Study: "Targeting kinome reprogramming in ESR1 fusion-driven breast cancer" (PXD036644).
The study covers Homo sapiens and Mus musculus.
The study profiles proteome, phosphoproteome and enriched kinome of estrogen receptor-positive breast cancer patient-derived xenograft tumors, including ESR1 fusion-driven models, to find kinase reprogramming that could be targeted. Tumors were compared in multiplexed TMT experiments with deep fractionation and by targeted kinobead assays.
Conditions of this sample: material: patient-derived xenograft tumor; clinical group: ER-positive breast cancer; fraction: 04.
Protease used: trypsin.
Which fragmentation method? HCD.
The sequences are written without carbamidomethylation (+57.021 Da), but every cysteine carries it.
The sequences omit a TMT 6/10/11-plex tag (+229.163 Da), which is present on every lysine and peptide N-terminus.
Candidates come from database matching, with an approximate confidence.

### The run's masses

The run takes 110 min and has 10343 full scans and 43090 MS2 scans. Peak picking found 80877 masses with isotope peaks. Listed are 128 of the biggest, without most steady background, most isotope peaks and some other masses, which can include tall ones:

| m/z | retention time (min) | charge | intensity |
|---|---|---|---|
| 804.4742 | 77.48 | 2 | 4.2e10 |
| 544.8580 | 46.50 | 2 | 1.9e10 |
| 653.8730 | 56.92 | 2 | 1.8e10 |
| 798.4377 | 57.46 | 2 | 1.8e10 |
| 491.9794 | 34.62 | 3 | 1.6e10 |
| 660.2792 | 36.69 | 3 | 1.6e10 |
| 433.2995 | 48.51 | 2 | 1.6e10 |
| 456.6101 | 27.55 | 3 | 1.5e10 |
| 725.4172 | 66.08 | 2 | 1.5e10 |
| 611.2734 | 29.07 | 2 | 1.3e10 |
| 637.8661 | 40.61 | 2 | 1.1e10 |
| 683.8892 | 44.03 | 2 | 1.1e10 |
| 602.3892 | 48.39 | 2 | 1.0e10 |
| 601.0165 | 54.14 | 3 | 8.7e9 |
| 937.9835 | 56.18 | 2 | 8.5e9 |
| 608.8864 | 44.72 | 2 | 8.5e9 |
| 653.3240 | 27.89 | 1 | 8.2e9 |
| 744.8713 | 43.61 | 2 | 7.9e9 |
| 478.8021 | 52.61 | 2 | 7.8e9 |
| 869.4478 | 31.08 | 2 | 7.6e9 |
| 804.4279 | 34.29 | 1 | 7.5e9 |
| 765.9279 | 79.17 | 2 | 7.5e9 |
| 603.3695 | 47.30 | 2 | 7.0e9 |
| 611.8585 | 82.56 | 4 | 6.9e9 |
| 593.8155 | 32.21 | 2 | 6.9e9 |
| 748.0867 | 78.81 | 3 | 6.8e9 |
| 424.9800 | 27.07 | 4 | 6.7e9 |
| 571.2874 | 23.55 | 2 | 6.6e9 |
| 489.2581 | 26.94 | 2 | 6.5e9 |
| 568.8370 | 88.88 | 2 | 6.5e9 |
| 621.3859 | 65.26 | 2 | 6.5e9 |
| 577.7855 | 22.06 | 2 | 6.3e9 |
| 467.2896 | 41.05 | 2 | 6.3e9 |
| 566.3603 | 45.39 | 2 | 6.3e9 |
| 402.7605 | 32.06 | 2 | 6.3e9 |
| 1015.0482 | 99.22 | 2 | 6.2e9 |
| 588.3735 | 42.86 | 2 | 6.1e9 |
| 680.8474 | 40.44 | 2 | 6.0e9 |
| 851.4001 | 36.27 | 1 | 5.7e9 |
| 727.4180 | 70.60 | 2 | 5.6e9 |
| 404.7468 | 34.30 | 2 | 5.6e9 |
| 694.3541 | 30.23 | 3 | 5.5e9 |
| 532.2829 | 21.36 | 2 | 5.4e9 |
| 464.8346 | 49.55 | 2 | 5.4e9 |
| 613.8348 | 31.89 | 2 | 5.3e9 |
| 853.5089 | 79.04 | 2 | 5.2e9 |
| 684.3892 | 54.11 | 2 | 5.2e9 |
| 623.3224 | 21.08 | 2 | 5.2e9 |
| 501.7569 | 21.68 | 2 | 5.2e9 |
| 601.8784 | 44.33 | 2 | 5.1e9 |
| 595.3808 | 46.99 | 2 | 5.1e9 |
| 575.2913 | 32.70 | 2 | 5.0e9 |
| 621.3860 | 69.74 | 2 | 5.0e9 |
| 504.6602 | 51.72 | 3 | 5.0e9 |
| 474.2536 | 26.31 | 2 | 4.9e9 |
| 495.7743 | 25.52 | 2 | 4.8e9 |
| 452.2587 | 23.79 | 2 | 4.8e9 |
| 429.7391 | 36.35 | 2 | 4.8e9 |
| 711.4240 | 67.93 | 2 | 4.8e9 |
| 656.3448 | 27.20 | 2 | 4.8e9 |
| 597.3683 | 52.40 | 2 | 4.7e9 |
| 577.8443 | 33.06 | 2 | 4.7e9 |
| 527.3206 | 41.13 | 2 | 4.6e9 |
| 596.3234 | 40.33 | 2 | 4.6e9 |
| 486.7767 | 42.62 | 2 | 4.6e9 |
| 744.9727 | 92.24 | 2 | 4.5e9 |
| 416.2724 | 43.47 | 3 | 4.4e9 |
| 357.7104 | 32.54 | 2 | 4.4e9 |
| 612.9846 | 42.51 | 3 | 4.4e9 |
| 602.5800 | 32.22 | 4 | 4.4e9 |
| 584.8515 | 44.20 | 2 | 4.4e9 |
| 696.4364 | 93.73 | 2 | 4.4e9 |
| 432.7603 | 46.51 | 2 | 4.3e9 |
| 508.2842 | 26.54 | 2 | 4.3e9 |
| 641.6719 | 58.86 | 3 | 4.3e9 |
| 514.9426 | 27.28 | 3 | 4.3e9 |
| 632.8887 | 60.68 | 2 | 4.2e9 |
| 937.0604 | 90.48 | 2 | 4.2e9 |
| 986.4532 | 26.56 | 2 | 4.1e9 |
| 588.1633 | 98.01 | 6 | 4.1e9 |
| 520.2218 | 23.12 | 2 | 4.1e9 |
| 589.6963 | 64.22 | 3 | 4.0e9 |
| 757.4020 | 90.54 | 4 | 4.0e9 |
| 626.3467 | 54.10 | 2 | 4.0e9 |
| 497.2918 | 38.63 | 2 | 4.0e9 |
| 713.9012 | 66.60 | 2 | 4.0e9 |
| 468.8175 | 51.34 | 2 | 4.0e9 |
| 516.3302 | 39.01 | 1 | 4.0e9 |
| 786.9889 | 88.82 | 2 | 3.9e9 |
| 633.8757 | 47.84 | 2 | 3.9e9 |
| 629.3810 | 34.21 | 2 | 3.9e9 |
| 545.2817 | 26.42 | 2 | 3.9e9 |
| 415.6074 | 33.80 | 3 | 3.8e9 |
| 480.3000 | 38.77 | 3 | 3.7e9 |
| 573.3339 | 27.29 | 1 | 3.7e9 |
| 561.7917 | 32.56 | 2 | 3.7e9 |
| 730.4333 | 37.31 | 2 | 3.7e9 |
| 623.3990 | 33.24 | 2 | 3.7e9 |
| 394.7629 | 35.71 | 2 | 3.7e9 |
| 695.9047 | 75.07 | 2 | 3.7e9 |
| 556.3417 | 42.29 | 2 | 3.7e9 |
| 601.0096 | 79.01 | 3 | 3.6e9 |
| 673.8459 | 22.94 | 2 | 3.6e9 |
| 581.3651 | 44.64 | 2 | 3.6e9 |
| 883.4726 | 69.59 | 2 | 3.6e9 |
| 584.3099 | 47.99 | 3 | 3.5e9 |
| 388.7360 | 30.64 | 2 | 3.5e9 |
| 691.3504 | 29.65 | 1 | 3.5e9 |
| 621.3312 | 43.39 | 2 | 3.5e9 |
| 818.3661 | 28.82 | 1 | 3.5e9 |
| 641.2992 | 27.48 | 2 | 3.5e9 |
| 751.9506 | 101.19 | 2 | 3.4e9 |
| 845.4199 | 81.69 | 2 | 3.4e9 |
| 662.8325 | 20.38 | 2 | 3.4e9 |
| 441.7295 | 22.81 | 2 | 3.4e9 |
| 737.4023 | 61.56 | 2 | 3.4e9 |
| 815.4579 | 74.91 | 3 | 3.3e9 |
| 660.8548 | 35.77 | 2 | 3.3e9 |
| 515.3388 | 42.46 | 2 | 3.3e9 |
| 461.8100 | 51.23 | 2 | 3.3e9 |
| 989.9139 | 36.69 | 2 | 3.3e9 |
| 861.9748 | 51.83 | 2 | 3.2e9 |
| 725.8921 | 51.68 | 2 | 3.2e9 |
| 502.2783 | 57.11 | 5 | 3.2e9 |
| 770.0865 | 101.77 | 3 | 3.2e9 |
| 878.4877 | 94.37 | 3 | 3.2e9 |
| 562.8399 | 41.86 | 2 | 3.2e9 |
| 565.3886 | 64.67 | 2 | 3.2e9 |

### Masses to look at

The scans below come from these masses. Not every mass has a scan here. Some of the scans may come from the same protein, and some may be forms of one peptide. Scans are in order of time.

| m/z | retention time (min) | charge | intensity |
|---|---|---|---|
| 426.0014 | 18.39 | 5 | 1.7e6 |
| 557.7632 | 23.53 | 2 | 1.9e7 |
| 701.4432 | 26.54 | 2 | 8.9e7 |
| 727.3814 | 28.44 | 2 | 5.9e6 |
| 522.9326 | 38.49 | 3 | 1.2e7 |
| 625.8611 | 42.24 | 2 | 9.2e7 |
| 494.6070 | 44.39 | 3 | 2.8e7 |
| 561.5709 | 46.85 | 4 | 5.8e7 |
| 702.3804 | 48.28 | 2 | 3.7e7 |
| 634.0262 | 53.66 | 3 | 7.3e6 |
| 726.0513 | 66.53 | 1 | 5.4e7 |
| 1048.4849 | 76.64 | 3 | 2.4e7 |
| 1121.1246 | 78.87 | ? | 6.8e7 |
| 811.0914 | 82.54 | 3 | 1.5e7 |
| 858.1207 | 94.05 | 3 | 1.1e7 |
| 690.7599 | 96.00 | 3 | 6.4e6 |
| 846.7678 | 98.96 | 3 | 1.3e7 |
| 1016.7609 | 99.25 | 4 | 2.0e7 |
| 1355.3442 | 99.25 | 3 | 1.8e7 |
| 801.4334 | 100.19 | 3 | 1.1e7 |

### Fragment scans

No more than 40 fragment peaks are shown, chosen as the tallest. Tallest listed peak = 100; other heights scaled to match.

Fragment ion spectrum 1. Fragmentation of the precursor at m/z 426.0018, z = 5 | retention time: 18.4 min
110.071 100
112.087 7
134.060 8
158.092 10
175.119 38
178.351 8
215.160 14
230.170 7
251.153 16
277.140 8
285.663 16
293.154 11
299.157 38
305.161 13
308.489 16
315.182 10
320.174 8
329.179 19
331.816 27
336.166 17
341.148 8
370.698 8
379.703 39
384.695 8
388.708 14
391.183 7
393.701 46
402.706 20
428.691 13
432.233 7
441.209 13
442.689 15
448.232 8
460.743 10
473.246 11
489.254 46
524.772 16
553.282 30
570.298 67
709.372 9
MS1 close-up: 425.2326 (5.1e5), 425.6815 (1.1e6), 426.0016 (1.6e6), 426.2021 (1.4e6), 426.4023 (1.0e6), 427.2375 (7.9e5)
Hits:
  RDS(ph)SEHGAGGHRPGGPSR (moderate, 75%)
  RDSS(ph)EHGAGGHRPGGPSR (very weak, 20%)
Positional isomers that this scan does not fully resolve.
Annotation (best match): 110.071 is imm(H) | 112.087 is imm(R-NH3) | 158.092 is y1-NH3 | 175.119 is y1 | 230.170 is tag ion | 251.153 is b2++ | 277.140 is y6-NH3++ | 285.663 is b3-H3PO4++ | 329.179 is b4-H3PO4++ | 341.148 is b6+++ | 393.701 is b5-H3PO4++ | 432.233 is y8++ | 442.689 is b5++ | 460.743 is y9++ | 473.246 is y5 | 489.254 is y10++ | 524.772 is y11++ | 553.282 is y12++ | 570.298 is y6 | 709.372 is y7-NH3

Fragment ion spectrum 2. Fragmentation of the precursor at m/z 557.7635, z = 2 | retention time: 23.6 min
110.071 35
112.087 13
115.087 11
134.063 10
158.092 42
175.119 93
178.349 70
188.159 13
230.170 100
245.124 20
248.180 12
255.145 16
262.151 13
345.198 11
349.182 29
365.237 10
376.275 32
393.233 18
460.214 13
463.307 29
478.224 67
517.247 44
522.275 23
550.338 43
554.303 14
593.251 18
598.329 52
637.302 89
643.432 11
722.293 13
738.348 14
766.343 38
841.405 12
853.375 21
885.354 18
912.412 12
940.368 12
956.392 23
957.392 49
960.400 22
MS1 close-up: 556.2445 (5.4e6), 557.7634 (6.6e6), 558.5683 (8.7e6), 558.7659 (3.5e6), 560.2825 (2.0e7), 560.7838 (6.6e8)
Hits:
  YEDESSR (very strong, 99%)
Annotation: 112.087 is imm(R-NH3) | 158.092 is y1-NH3 | 175.119 is y1 | 230.170 is tag ion | 245.124 is y2-NH3 | 262.151 is y2 | 349.182 is y3 | 365.237 is a1 | 393.233 is b1 | 460.214 is y4-H2O | 478.224 is y4 | 522.275 is b2 | 593.251 is y5 | 637.302 is b3 | 722.293 is y6 | 738.348 is a4 | 766.343 is b4 | 853.375 is b5

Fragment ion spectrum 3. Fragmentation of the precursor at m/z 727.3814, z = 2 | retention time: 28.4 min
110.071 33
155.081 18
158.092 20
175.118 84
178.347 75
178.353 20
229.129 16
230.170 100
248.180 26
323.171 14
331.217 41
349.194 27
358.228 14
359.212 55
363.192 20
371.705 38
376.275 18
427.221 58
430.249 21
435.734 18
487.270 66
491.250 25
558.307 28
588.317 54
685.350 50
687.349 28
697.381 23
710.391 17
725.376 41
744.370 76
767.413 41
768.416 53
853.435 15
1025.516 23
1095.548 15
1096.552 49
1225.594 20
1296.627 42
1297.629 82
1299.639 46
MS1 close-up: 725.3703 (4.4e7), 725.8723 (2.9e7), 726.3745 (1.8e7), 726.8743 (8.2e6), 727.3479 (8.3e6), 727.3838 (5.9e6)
Hits:
  EAGAEGPPAGAAAR (very strong, 99%)
Annotation: 158.092 is y1-NH3 | 175.118 is y1 | 229.129 is y2-NH3 | 230.170 is tag ion | 323.171 is internal-GPPA | 331.217 is a1 | 359.212 is b1 | 430.249 is b2 | 487.270 is b3 | 558.307 is b4 | 687.349 is b5 | 710.391 is y8 | 744.370 is b6 | 767.413 is y9 | 1095.548 is y13

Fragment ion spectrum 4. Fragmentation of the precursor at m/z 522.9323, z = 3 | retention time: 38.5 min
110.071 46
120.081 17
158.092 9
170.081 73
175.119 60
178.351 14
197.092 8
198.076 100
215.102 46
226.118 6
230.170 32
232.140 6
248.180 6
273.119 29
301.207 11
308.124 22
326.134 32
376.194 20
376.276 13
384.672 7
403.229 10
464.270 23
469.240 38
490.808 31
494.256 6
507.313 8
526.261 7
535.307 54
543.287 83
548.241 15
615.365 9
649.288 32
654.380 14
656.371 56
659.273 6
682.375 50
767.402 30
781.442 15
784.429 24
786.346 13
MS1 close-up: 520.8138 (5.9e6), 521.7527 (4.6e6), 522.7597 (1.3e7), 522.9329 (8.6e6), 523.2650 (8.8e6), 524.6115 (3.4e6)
Hits:
  AYAFVHTGDNSR (very strong, 99%)
Annotation: 110.071 is imm(H) | 120.081 is imm(F) | 158.092 is y1-NH3 | 175.119 is y1 | 230.170 is tag ion | 301.207 is b1 | 376.194 is y3 | 384.672 is y7-H2O++ | 464.270 is b2 | 507.313 is a3 | 535.307 is b3 | 548.241 is y5 | 649.288 is y6 | 654.380 is a4 | 682.375 is b4 | 781.442 is b5 | 786.346 is y7

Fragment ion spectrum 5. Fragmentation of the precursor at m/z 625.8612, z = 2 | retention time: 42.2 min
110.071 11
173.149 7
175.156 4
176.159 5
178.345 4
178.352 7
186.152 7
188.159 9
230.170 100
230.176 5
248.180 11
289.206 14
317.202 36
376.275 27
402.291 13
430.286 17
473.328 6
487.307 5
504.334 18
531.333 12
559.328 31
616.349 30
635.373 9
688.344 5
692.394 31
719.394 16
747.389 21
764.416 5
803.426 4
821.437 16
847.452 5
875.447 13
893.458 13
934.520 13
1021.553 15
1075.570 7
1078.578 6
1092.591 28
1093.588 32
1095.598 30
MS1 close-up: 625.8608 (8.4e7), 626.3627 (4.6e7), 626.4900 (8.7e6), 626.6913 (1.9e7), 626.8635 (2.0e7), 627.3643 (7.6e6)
Hits:
  SLEGMQK (very strong, 99%)
Annotation: 230.170 is tag ion | 289.206 is a1 | 317.202 is b1 | 376.275 is y1 | 402.291 is a2 | 430.286 is b2 | 487.307 is y2-NH3 | 504.334 is y2 | 531.333 is a3 | 559.328 is b3 | 616.349 is b4 | 635.373 is y3 | 692.394 is y4 | 719.394 is a5 | 747.389 is b5 | 803.426 is y5-H2O | 821.437 is y5 | 847.452 is a6 | 875.447 is b6 | 934.520 is y6

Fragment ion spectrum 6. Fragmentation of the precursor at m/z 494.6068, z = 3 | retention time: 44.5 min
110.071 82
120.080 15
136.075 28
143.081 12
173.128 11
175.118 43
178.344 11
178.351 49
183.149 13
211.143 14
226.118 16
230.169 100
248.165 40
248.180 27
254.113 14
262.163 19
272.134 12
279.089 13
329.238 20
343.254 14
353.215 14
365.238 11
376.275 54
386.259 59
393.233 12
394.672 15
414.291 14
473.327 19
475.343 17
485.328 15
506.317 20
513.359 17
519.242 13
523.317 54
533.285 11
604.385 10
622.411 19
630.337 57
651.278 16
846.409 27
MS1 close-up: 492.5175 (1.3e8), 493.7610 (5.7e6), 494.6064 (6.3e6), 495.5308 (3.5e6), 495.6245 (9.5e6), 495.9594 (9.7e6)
Hits:
  VGHLSEPLMNR (very strong, 99%)
Annotation: 110.071 is imm(H) | 175.118 is y1 | 230.169 is tag ion | 262.163 is b3++ | 272.134 is y2-NH3 | 329.238 is b1 | 353.215 is b5-H2O++ | 386.259 is b2 | 523.317 is b3 | 533.285 is y4 | 630.337 is y5 | 846.409 is y7

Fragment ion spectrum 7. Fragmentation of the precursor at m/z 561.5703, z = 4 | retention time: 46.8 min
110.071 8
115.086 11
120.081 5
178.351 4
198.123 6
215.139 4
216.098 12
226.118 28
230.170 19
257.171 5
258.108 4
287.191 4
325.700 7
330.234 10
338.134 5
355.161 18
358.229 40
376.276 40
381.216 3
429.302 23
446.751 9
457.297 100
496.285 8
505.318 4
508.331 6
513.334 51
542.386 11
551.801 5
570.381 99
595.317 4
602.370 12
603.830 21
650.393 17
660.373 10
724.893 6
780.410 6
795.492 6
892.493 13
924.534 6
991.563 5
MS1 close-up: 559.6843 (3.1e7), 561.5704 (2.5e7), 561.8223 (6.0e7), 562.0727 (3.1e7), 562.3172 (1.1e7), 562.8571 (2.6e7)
Hits:
  GAVLPQEISQVNQHHK (very strong, 99%)
Annotation: 110.071 is imm(H) | 198.123 is internal-PQ-CO | 216.098 is internal-SQ | 226.118 is internal-PQ | 230.170 is tag ion | 257.171 is y2++ | 258.108 is internal-QE | 287.191 is b1 | 325.700 is y3++ | 330.234 is a2 | 355.161 is internal-PQE | 358.229 is b2 | 376.276 is y1 | 381.216 is y4-NH3++ | 429.302 is a3 | 446.751 is y5++ | 457.297 is b3 | 496.285 is y6++ | 513.334 is y2 | 542.386 is a4 | 551.801 is y7-NH3++ | 570.381 is b4 | 595.317 is y8-NH3++ | 603.830 is y8++ | 650.393 is y3 | 660.373 is y9++ | 724.893 is y10++ | 780.410 is y11-NH3++ | 795.492 is b6 | 892.493 is y5 | 924.534 is b7 | 991.563 is y6

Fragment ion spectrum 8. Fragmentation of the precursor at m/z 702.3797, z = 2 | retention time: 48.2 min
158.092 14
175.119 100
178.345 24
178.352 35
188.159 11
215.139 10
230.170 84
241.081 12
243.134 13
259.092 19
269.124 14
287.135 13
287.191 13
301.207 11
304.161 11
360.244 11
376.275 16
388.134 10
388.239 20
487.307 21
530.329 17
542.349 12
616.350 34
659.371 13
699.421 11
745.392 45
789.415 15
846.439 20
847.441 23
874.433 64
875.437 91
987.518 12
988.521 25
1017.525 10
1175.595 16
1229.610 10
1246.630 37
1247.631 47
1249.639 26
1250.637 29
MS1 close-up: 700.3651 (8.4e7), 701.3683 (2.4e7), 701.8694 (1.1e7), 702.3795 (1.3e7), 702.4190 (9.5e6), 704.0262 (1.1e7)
Hits:
  GTVEEEIIER (very strong, 99%)
Annotation: 158.092 is y1-NH3 | 175.119 is y1 | 230.170 is tag ion | 287.135 is y2-NH3 | 287.191 is b1 | 304.161 is y2 | 360.244 is a2 | 388.134 is internal-EEE | 388.239 is b2 | 487.307 is b3 | 530.329 is y4 | 616.350 is b4 | 659.371 is y5 | 745.392 is b5 | 846.439 is a6 | 874.433 is b6 | 987.518 is b7

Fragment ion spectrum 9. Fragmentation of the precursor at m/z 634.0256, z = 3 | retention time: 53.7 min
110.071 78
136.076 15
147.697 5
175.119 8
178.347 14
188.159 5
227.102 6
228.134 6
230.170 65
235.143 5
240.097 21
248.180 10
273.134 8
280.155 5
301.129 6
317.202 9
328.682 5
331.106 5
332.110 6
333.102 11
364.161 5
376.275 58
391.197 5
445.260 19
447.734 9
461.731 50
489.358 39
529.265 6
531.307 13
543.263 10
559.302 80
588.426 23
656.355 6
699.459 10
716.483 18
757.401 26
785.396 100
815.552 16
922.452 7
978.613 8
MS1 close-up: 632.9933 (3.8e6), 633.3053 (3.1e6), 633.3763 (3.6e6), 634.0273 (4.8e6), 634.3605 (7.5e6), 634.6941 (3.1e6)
Hits:
  SQNPEHYVQVLK (very strong, 99%)
Annotation: 110.071 is imm(H) | 136.076 is imm(Y) | 227.102 is internal-PE | 228.134 is internal-VQ | 230.170 is tag ion | 273.134 is internal-HY-CO | 301.129 is internal-HY | 317.202 is b1 | 364.161 is internal-PEH | 376.275 is y1 | 391.197 is internal-YVQ | 445.260 is b2 | 461.731 is b6++ | 489.358 is y2 | 531.307 is a3 | 543.263 is b7++ | 559.302 is b3 | 588.426 is y3 | 656.355 is b4 | 699.459 is y4-NH3 | 716.483 is y4 | 757.401 is a5 | 785.396 is b5 | 815.552 is y5 | 922.452 is b6 | 978.613 is y6

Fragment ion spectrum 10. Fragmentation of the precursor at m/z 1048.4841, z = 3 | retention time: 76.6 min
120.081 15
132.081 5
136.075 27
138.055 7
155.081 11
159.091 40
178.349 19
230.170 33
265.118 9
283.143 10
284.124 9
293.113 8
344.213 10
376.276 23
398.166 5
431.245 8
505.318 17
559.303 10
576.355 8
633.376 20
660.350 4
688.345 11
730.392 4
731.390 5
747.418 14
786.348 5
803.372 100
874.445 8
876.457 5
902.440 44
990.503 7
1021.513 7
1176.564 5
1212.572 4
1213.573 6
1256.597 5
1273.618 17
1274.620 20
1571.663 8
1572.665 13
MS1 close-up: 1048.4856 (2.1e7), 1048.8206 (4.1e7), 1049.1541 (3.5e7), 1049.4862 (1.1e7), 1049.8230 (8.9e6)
Hits:
  NSQEDVFYEDDIWPGENENGAEK (very strong, 99%)
Annotation: 120.081 is imm(F) | 136.075 is imm(Y) | 155.081 is internal-PG | 159.091 is imm(W) | 230.170 is tag ion | 265.118 is internal-YE-CO | 284.124 is internal-PGE | 293.113 is internal-YE | 344.213 is b1 | 376.276 is y1 | 398.166 is internal-PGEN | 431.245 is b2 | 505.318 is y2 | 559.303 is b3 | 576.355 is y3 | 633.376 is y4 | 660.350 is a4 | 688.345 is b4 | 730.392 is y5-NH3 | 747.418 is y5 | 786.348 is b5-NH3 | 803.372 is b5 | 874.445 is a6 | 876.457 is y6 | 902.440 is b6 | 990.503 is y7 | 1176.564 is y9 | 1212.572 is b8 | 1213.573 is b8 iso1 | 1256.597 is y10-NH3 | 1273.618 is y10 | 1274.620 is y10 iso1 | 1571.663 is b11 | 1572.665 is b11 iso1

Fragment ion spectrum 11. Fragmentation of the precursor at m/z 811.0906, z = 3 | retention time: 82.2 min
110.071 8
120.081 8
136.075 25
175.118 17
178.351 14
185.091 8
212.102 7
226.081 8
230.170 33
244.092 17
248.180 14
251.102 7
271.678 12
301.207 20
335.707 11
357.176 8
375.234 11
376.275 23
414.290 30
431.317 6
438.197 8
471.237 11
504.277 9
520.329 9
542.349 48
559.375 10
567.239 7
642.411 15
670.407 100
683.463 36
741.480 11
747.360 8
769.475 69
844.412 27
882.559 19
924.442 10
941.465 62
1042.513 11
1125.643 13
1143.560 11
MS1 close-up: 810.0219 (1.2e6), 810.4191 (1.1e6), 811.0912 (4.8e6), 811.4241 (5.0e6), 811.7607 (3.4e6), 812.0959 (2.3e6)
Hits:
  ALQQVIQDYTTPPNEELSR (very strong, 99%)
Annotation: 136.075 is imm(Y) | 175.118 is y1 | 212.102 is internal-PN | 230.170 is tag ion | 244.092 is internal-QD | 301.207 is b1 | 357.176 is internal-IQD | 375.234 is y3 | 414.290 is b2 | 438.197 is internal-PPNE | 471.237 is y8++ | 504.277 is y4 | 542.349 is b3 | 567.239 is internal-PPNEE | 642.411 is a4 | 670.407 is b4 | 741.480 is a5 | 747.360 is y6 | 769.475 is b5 | 844.412 is y7 | 882.559 is b6 | 924.442 is y8-NH3 | 941.465 is y8 | 1042.513 is y9 | 1125.643 is b8 | 1143.560 is y10

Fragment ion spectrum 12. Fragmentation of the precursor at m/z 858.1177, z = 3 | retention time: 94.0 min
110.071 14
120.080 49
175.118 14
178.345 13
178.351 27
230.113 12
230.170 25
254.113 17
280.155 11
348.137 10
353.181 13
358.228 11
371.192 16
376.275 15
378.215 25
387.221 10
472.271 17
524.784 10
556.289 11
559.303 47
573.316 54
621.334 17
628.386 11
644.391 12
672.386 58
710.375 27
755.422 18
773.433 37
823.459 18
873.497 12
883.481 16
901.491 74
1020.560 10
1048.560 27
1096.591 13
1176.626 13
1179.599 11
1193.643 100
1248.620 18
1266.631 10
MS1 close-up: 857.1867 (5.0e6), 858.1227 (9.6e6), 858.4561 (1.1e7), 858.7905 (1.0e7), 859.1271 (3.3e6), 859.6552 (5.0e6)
Hits:
  QNSLTQFMSIPSSVIHPAMVR (strong, 90%)
Annotation: 110.071 is imm(H) | 120.080 is imm(F) | 175.118 is y1 | 230.113 is internal-TQ | 230.170 is tag ion | 358.228 is b1 | 371.192 is internal-PSSV | 387.221 is internal-SSVI | 472.271 is b2 | 556.289 is y5-NH3 | 559.303 is b3 | 573.316 is y5 | 621.334 is internal-PSSVIH | 644.391 is a4 | 672.386 is b4 | 710.375 is y6 | 755.422 is b5-H2O | 773.433 is b5 | 823.459 is y7 | 873.497 is a6 | 883.481 is b6-H2O | 901.491 is b6 | 1020.560 is a7 | 1048.560 is b7 | 1096.591 is y10 | 1176.626 is y11-NH3 | 1179.599 is b8 | 1193.643 is y11 | 1248.620 is b9-H2O | 1266.631 is b9

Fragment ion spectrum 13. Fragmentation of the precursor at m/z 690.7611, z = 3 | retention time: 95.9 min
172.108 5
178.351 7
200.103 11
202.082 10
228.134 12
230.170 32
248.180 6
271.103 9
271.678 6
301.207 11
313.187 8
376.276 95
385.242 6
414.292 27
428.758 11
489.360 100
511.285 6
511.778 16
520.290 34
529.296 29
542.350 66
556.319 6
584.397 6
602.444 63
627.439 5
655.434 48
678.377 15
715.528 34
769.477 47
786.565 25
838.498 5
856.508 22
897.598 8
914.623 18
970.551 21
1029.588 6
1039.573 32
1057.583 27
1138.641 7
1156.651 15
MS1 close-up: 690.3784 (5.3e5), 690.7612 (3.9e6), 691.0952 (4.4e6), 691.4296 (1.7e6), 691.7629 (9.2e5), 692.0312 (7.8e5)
Hits:
  AIQLNSNSVQALLLK (very strong, 99%)
Annotation: 172.108 is internal-QA-CO | 200.103 is internal-QA | 202.082 is internal-NS | 228.134 is internal-LN | 230.170 is tag ion | 301.207 is b1 | 313.187 is internal-QAL | 376.276 is y1 | 414.292 is b2 | 489.360 is y2 | 542.350 is b3 | 602.444 is y3 | 627.439 is a4 | 655.434 is b4 | 715.528 is y4 | 769.477 is b5 | 786.565 is y5 | 838.498 is b6-H2O | 856.508 is b6 | 897.598 is y6-NH3 | 914.623 is y6 | 970.551 is b7 | 1029.588 is a8 | 1039.573 is b8-H2O | 1057.583 is b8 | 1138.641 is b9-H2O | 1156.651 is b9

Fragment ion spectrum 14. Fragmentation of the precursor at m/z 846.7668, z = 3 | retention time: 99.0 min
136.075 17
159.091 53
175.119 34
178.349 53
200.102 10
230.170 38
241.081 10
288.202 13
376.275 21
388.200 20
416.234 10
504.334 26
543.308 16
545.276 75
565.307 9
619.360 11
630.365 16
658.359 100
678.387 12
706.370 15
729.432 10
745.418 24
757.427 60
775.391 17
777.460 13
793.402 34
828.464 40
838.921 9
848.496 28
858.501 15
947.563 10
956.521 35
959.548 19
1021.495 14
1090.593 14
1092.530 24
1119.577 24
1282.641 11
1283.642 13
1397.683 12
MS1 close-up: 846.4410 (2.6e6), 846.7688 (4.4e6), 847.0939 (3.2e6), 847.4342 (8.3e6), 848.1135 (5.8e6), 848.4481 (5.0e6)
Hits:
  DAELVAQWNYCTLSQEILR (very strong, 99%)
Annotation: 136.075 is imm(Y) | 159.091 is imm(W) | 175.119 is y1 | 200.102 is internal-AQ | 230.170 is tag ion | 288.202 is y2 | 416.234 is b2 | 545.276 is b3 | 630.365 is a4 | 658.359 is b4 | 729.432 is a5 | 745.418 is y6 | 757.427 is b5 | 828.464 is b6 | 858.501 is y7 | 956.521 is b7 | 959.548 is y8 | 1119.577 is y9 | 1282.641 is y10 | 1283.642 is y10 iso1
Probable co-eluting peptide: QGQYSPMAIEEQVAVIYAGVR, 3+, precursor 846.78. Ions: 543.308 is b3 | 565.307 is y5 | 678.387 is y6 | 706.370 is b4 | 777.460 is y7 | 793.402 is b5 | 848.496 is y8 | 947.563 is y9 | 1021.495 is b7 | 1092.530 is b8

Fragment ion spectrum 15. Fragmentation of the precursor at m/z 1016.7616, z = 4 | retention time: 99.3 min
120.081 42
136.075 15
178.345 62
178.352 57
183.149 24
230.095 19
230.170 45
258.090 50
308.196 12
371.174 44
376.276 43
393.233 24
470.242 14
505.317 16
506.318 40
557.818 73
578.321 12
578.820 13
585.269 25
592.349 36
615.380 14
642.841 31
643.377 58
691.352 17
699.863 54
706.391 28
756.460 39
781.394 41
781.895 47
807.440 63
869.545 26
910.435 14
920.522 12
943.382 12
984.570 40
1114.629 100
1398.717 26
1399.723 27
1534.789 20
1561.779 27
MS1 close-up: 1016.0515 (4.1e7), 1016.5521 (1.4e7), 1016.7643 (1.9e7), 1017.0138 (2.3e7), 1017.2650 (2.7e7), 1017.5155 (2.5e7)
Hits:
  YLHLLDGNENYPCLVDADGDVISFPPITNSEK (very strong, 99%)
Annotation: 120.081 is imm(F) | 136.075 is imm(Y) | 230.095 is internal-PC-CO | 230.170 is tag ion | 258.090 is internal-PC | 308.196 is internal-PPI | 371.174 is internal-PCL | 376.276 is y1 | 393.233 is b1 | 470.242 is internal-PCLV | 505.317 is y2 | 506.318 is b2 | 557.818 is y8++ | 578.321 is b8++ | 578.820 is b8++ iso1 | 585.269 is internal-PCLVD | 592.349 is y3 | 615.380 is a3 | 642.841 is b9++ | 643.377 is b3 | 691.352 is b10-NH3++ | 699.863 is b10++ | 706.391 is y4 | 756.460 is b4 | 781.394 is b11++ | 781.895 is b11++ iso1 | 807.440 is y5 | 869.545 is b5 | 920.522 is y6 | 984.570 is b6 | 1114.629 is y8 | 1398.717 is b10 | 1399.723 is b10 iso1 | 1561.779 is b11

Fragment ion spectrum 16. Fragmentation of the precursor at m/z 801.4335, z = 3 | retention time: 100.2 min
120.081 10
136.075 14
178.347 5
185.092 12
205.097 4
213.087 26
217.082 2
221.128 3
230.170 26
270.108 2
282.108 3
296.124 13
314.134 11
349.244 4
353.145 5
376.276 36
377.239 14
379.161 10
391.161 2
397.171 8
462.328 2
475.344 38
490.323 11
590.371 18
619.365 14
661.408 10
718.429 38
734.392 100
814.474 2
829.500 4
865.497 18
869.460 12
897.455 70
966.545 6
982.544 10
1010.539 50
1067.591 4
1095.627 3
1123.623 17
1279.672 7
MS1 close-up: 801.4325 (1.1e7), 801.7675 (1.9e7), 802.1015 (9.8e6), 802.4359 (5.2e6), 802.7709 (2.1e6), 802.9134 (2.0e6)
Hits:
  FIEDYLLPDTTFGADVK (very strong, 99%)
Annotation: 120.081 is imm(F) | 136.075 is imm(Y) | 185.092 is internal-PD-CO | 205.097 is internal-FG | 213.087 is internal-PD | 217.082 is internal-DT | 230.170 is tag ion | 296.124 is internal-PDT-H2O | 314.134 is internal-PDT | 349.244 is a1 | 376.276 is y1 | 377.239 is b1 | 391.161 is internal-FGAD | 462.328 is a2 | 475.344 is y2 | 490.323 is b2 | 590.371 is y3 | 619.365 is b3 | 661.408 is y4 | 718.429 is y5 | 734.392 is b4 | 865.497 is y6 | 869.460 is a5 | 897.455 is b5 | 966.545 is y7 | 982.544 is a6 | 1010.539 is b6 | 1067.591 is y8 | 1095.627 is a7 | 1123.623 is b7 | 1279.672 is y10

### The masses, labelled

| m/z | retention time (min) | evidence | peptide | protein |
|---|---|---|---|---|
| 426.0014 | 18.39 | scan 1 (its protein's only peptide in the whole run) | RDS(ph)SEHGAGGHRPGGPSR (site uncertain) | Dvl2 (rests on one peptide) |
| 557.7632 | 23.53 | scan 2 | YEDESSR | EDRF1 |
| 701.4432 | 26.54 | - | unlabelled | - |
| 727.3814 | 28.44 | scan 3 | EAGAEGPPAGAAAR | EDRF1 |
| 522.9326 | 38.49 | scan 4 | AYAFVHTGDNSR | ANAPC7 |
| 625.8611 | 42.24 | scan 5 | SLEGMQK | ANAPC7 |
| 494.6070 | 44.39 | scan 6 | VGHLSEPLMNR | TBRG4 |
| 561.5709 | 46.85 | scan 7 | GAVLPQEISQVNQHHK | XRN1 |
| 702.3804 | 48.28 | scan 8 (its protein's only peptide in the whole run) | GTVEEEIIER | CHD2 (rests on one peptide) |
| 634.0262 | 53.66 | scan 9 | SQNPEHYVQVLK | EDRF1 |
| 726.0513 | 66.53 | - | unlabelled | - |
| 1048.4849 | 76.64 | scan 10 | NSQEDVFYEDDIWPGENENGAEK | XRN1 |
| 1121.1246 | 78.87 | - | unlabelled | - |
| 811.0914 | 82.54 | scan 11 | ALQQVIQDYTTPPNEELSR | EIF2B4 |
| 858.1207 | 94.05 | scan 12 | QNSLTQFMSIPSSVIHPAMVR | EIF2B4 |
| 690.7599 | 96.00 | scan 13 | AIQLNSNSVQALLLK | ANAPC7 |
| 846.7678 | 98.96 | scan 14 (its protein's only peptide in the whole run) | DAELVAQWNYCTLSQEILR | RTF2 (rests on one peptide) |
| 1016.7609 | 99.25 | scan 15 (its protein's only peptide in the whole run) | YLHLLDGNENYPCLVDADGDVISFPPITNSEK | LRRC47 (rests on one peptide) |
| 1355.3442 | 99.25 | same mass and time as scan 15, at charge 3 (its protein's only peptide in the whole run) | YLHLLDGNENYPCLVDADGDVISFPPITNSEK | LRRC47 (rests on one peptide) |
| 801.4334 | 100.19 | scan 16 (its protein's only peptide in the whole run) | FIEDYLLPDTTFGADVK | Oas1a (rests on one peptide) |

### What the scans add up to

- Scans 2, 3 and 9: 3 peptides of Erythroid differentiation-related factor 1 (EDRF1, Q3B7T1, Homo sapiens). These scans cover residues 6-19, 638-644 and 827-838 of its 1238 residues.
- Scans 4, 5 and 13: 3 peptides of Anaphase-promoting complex subunit 7 (ANAPC7, Q9UJX3, Homo sapiens). These scans cover residues 208-219, 331-345 and 511-517 of its 565 residues.
- Scans 7 and 10: 2 peptides of 5'-3' exoribonuclease 1 (XRN1, Q8IZH2, Homo sapiens). These scans cover residues 1004-1026 and 1257-1272 of its 1706 residues.
- Scans 11 and 12: 2 peptides of Translation initiation factor eIF2B subunit delta (EIF2B4, Q9UI10, Homo sapiens). These scans cover residues 189-209 and 232-250 of its 523 residues.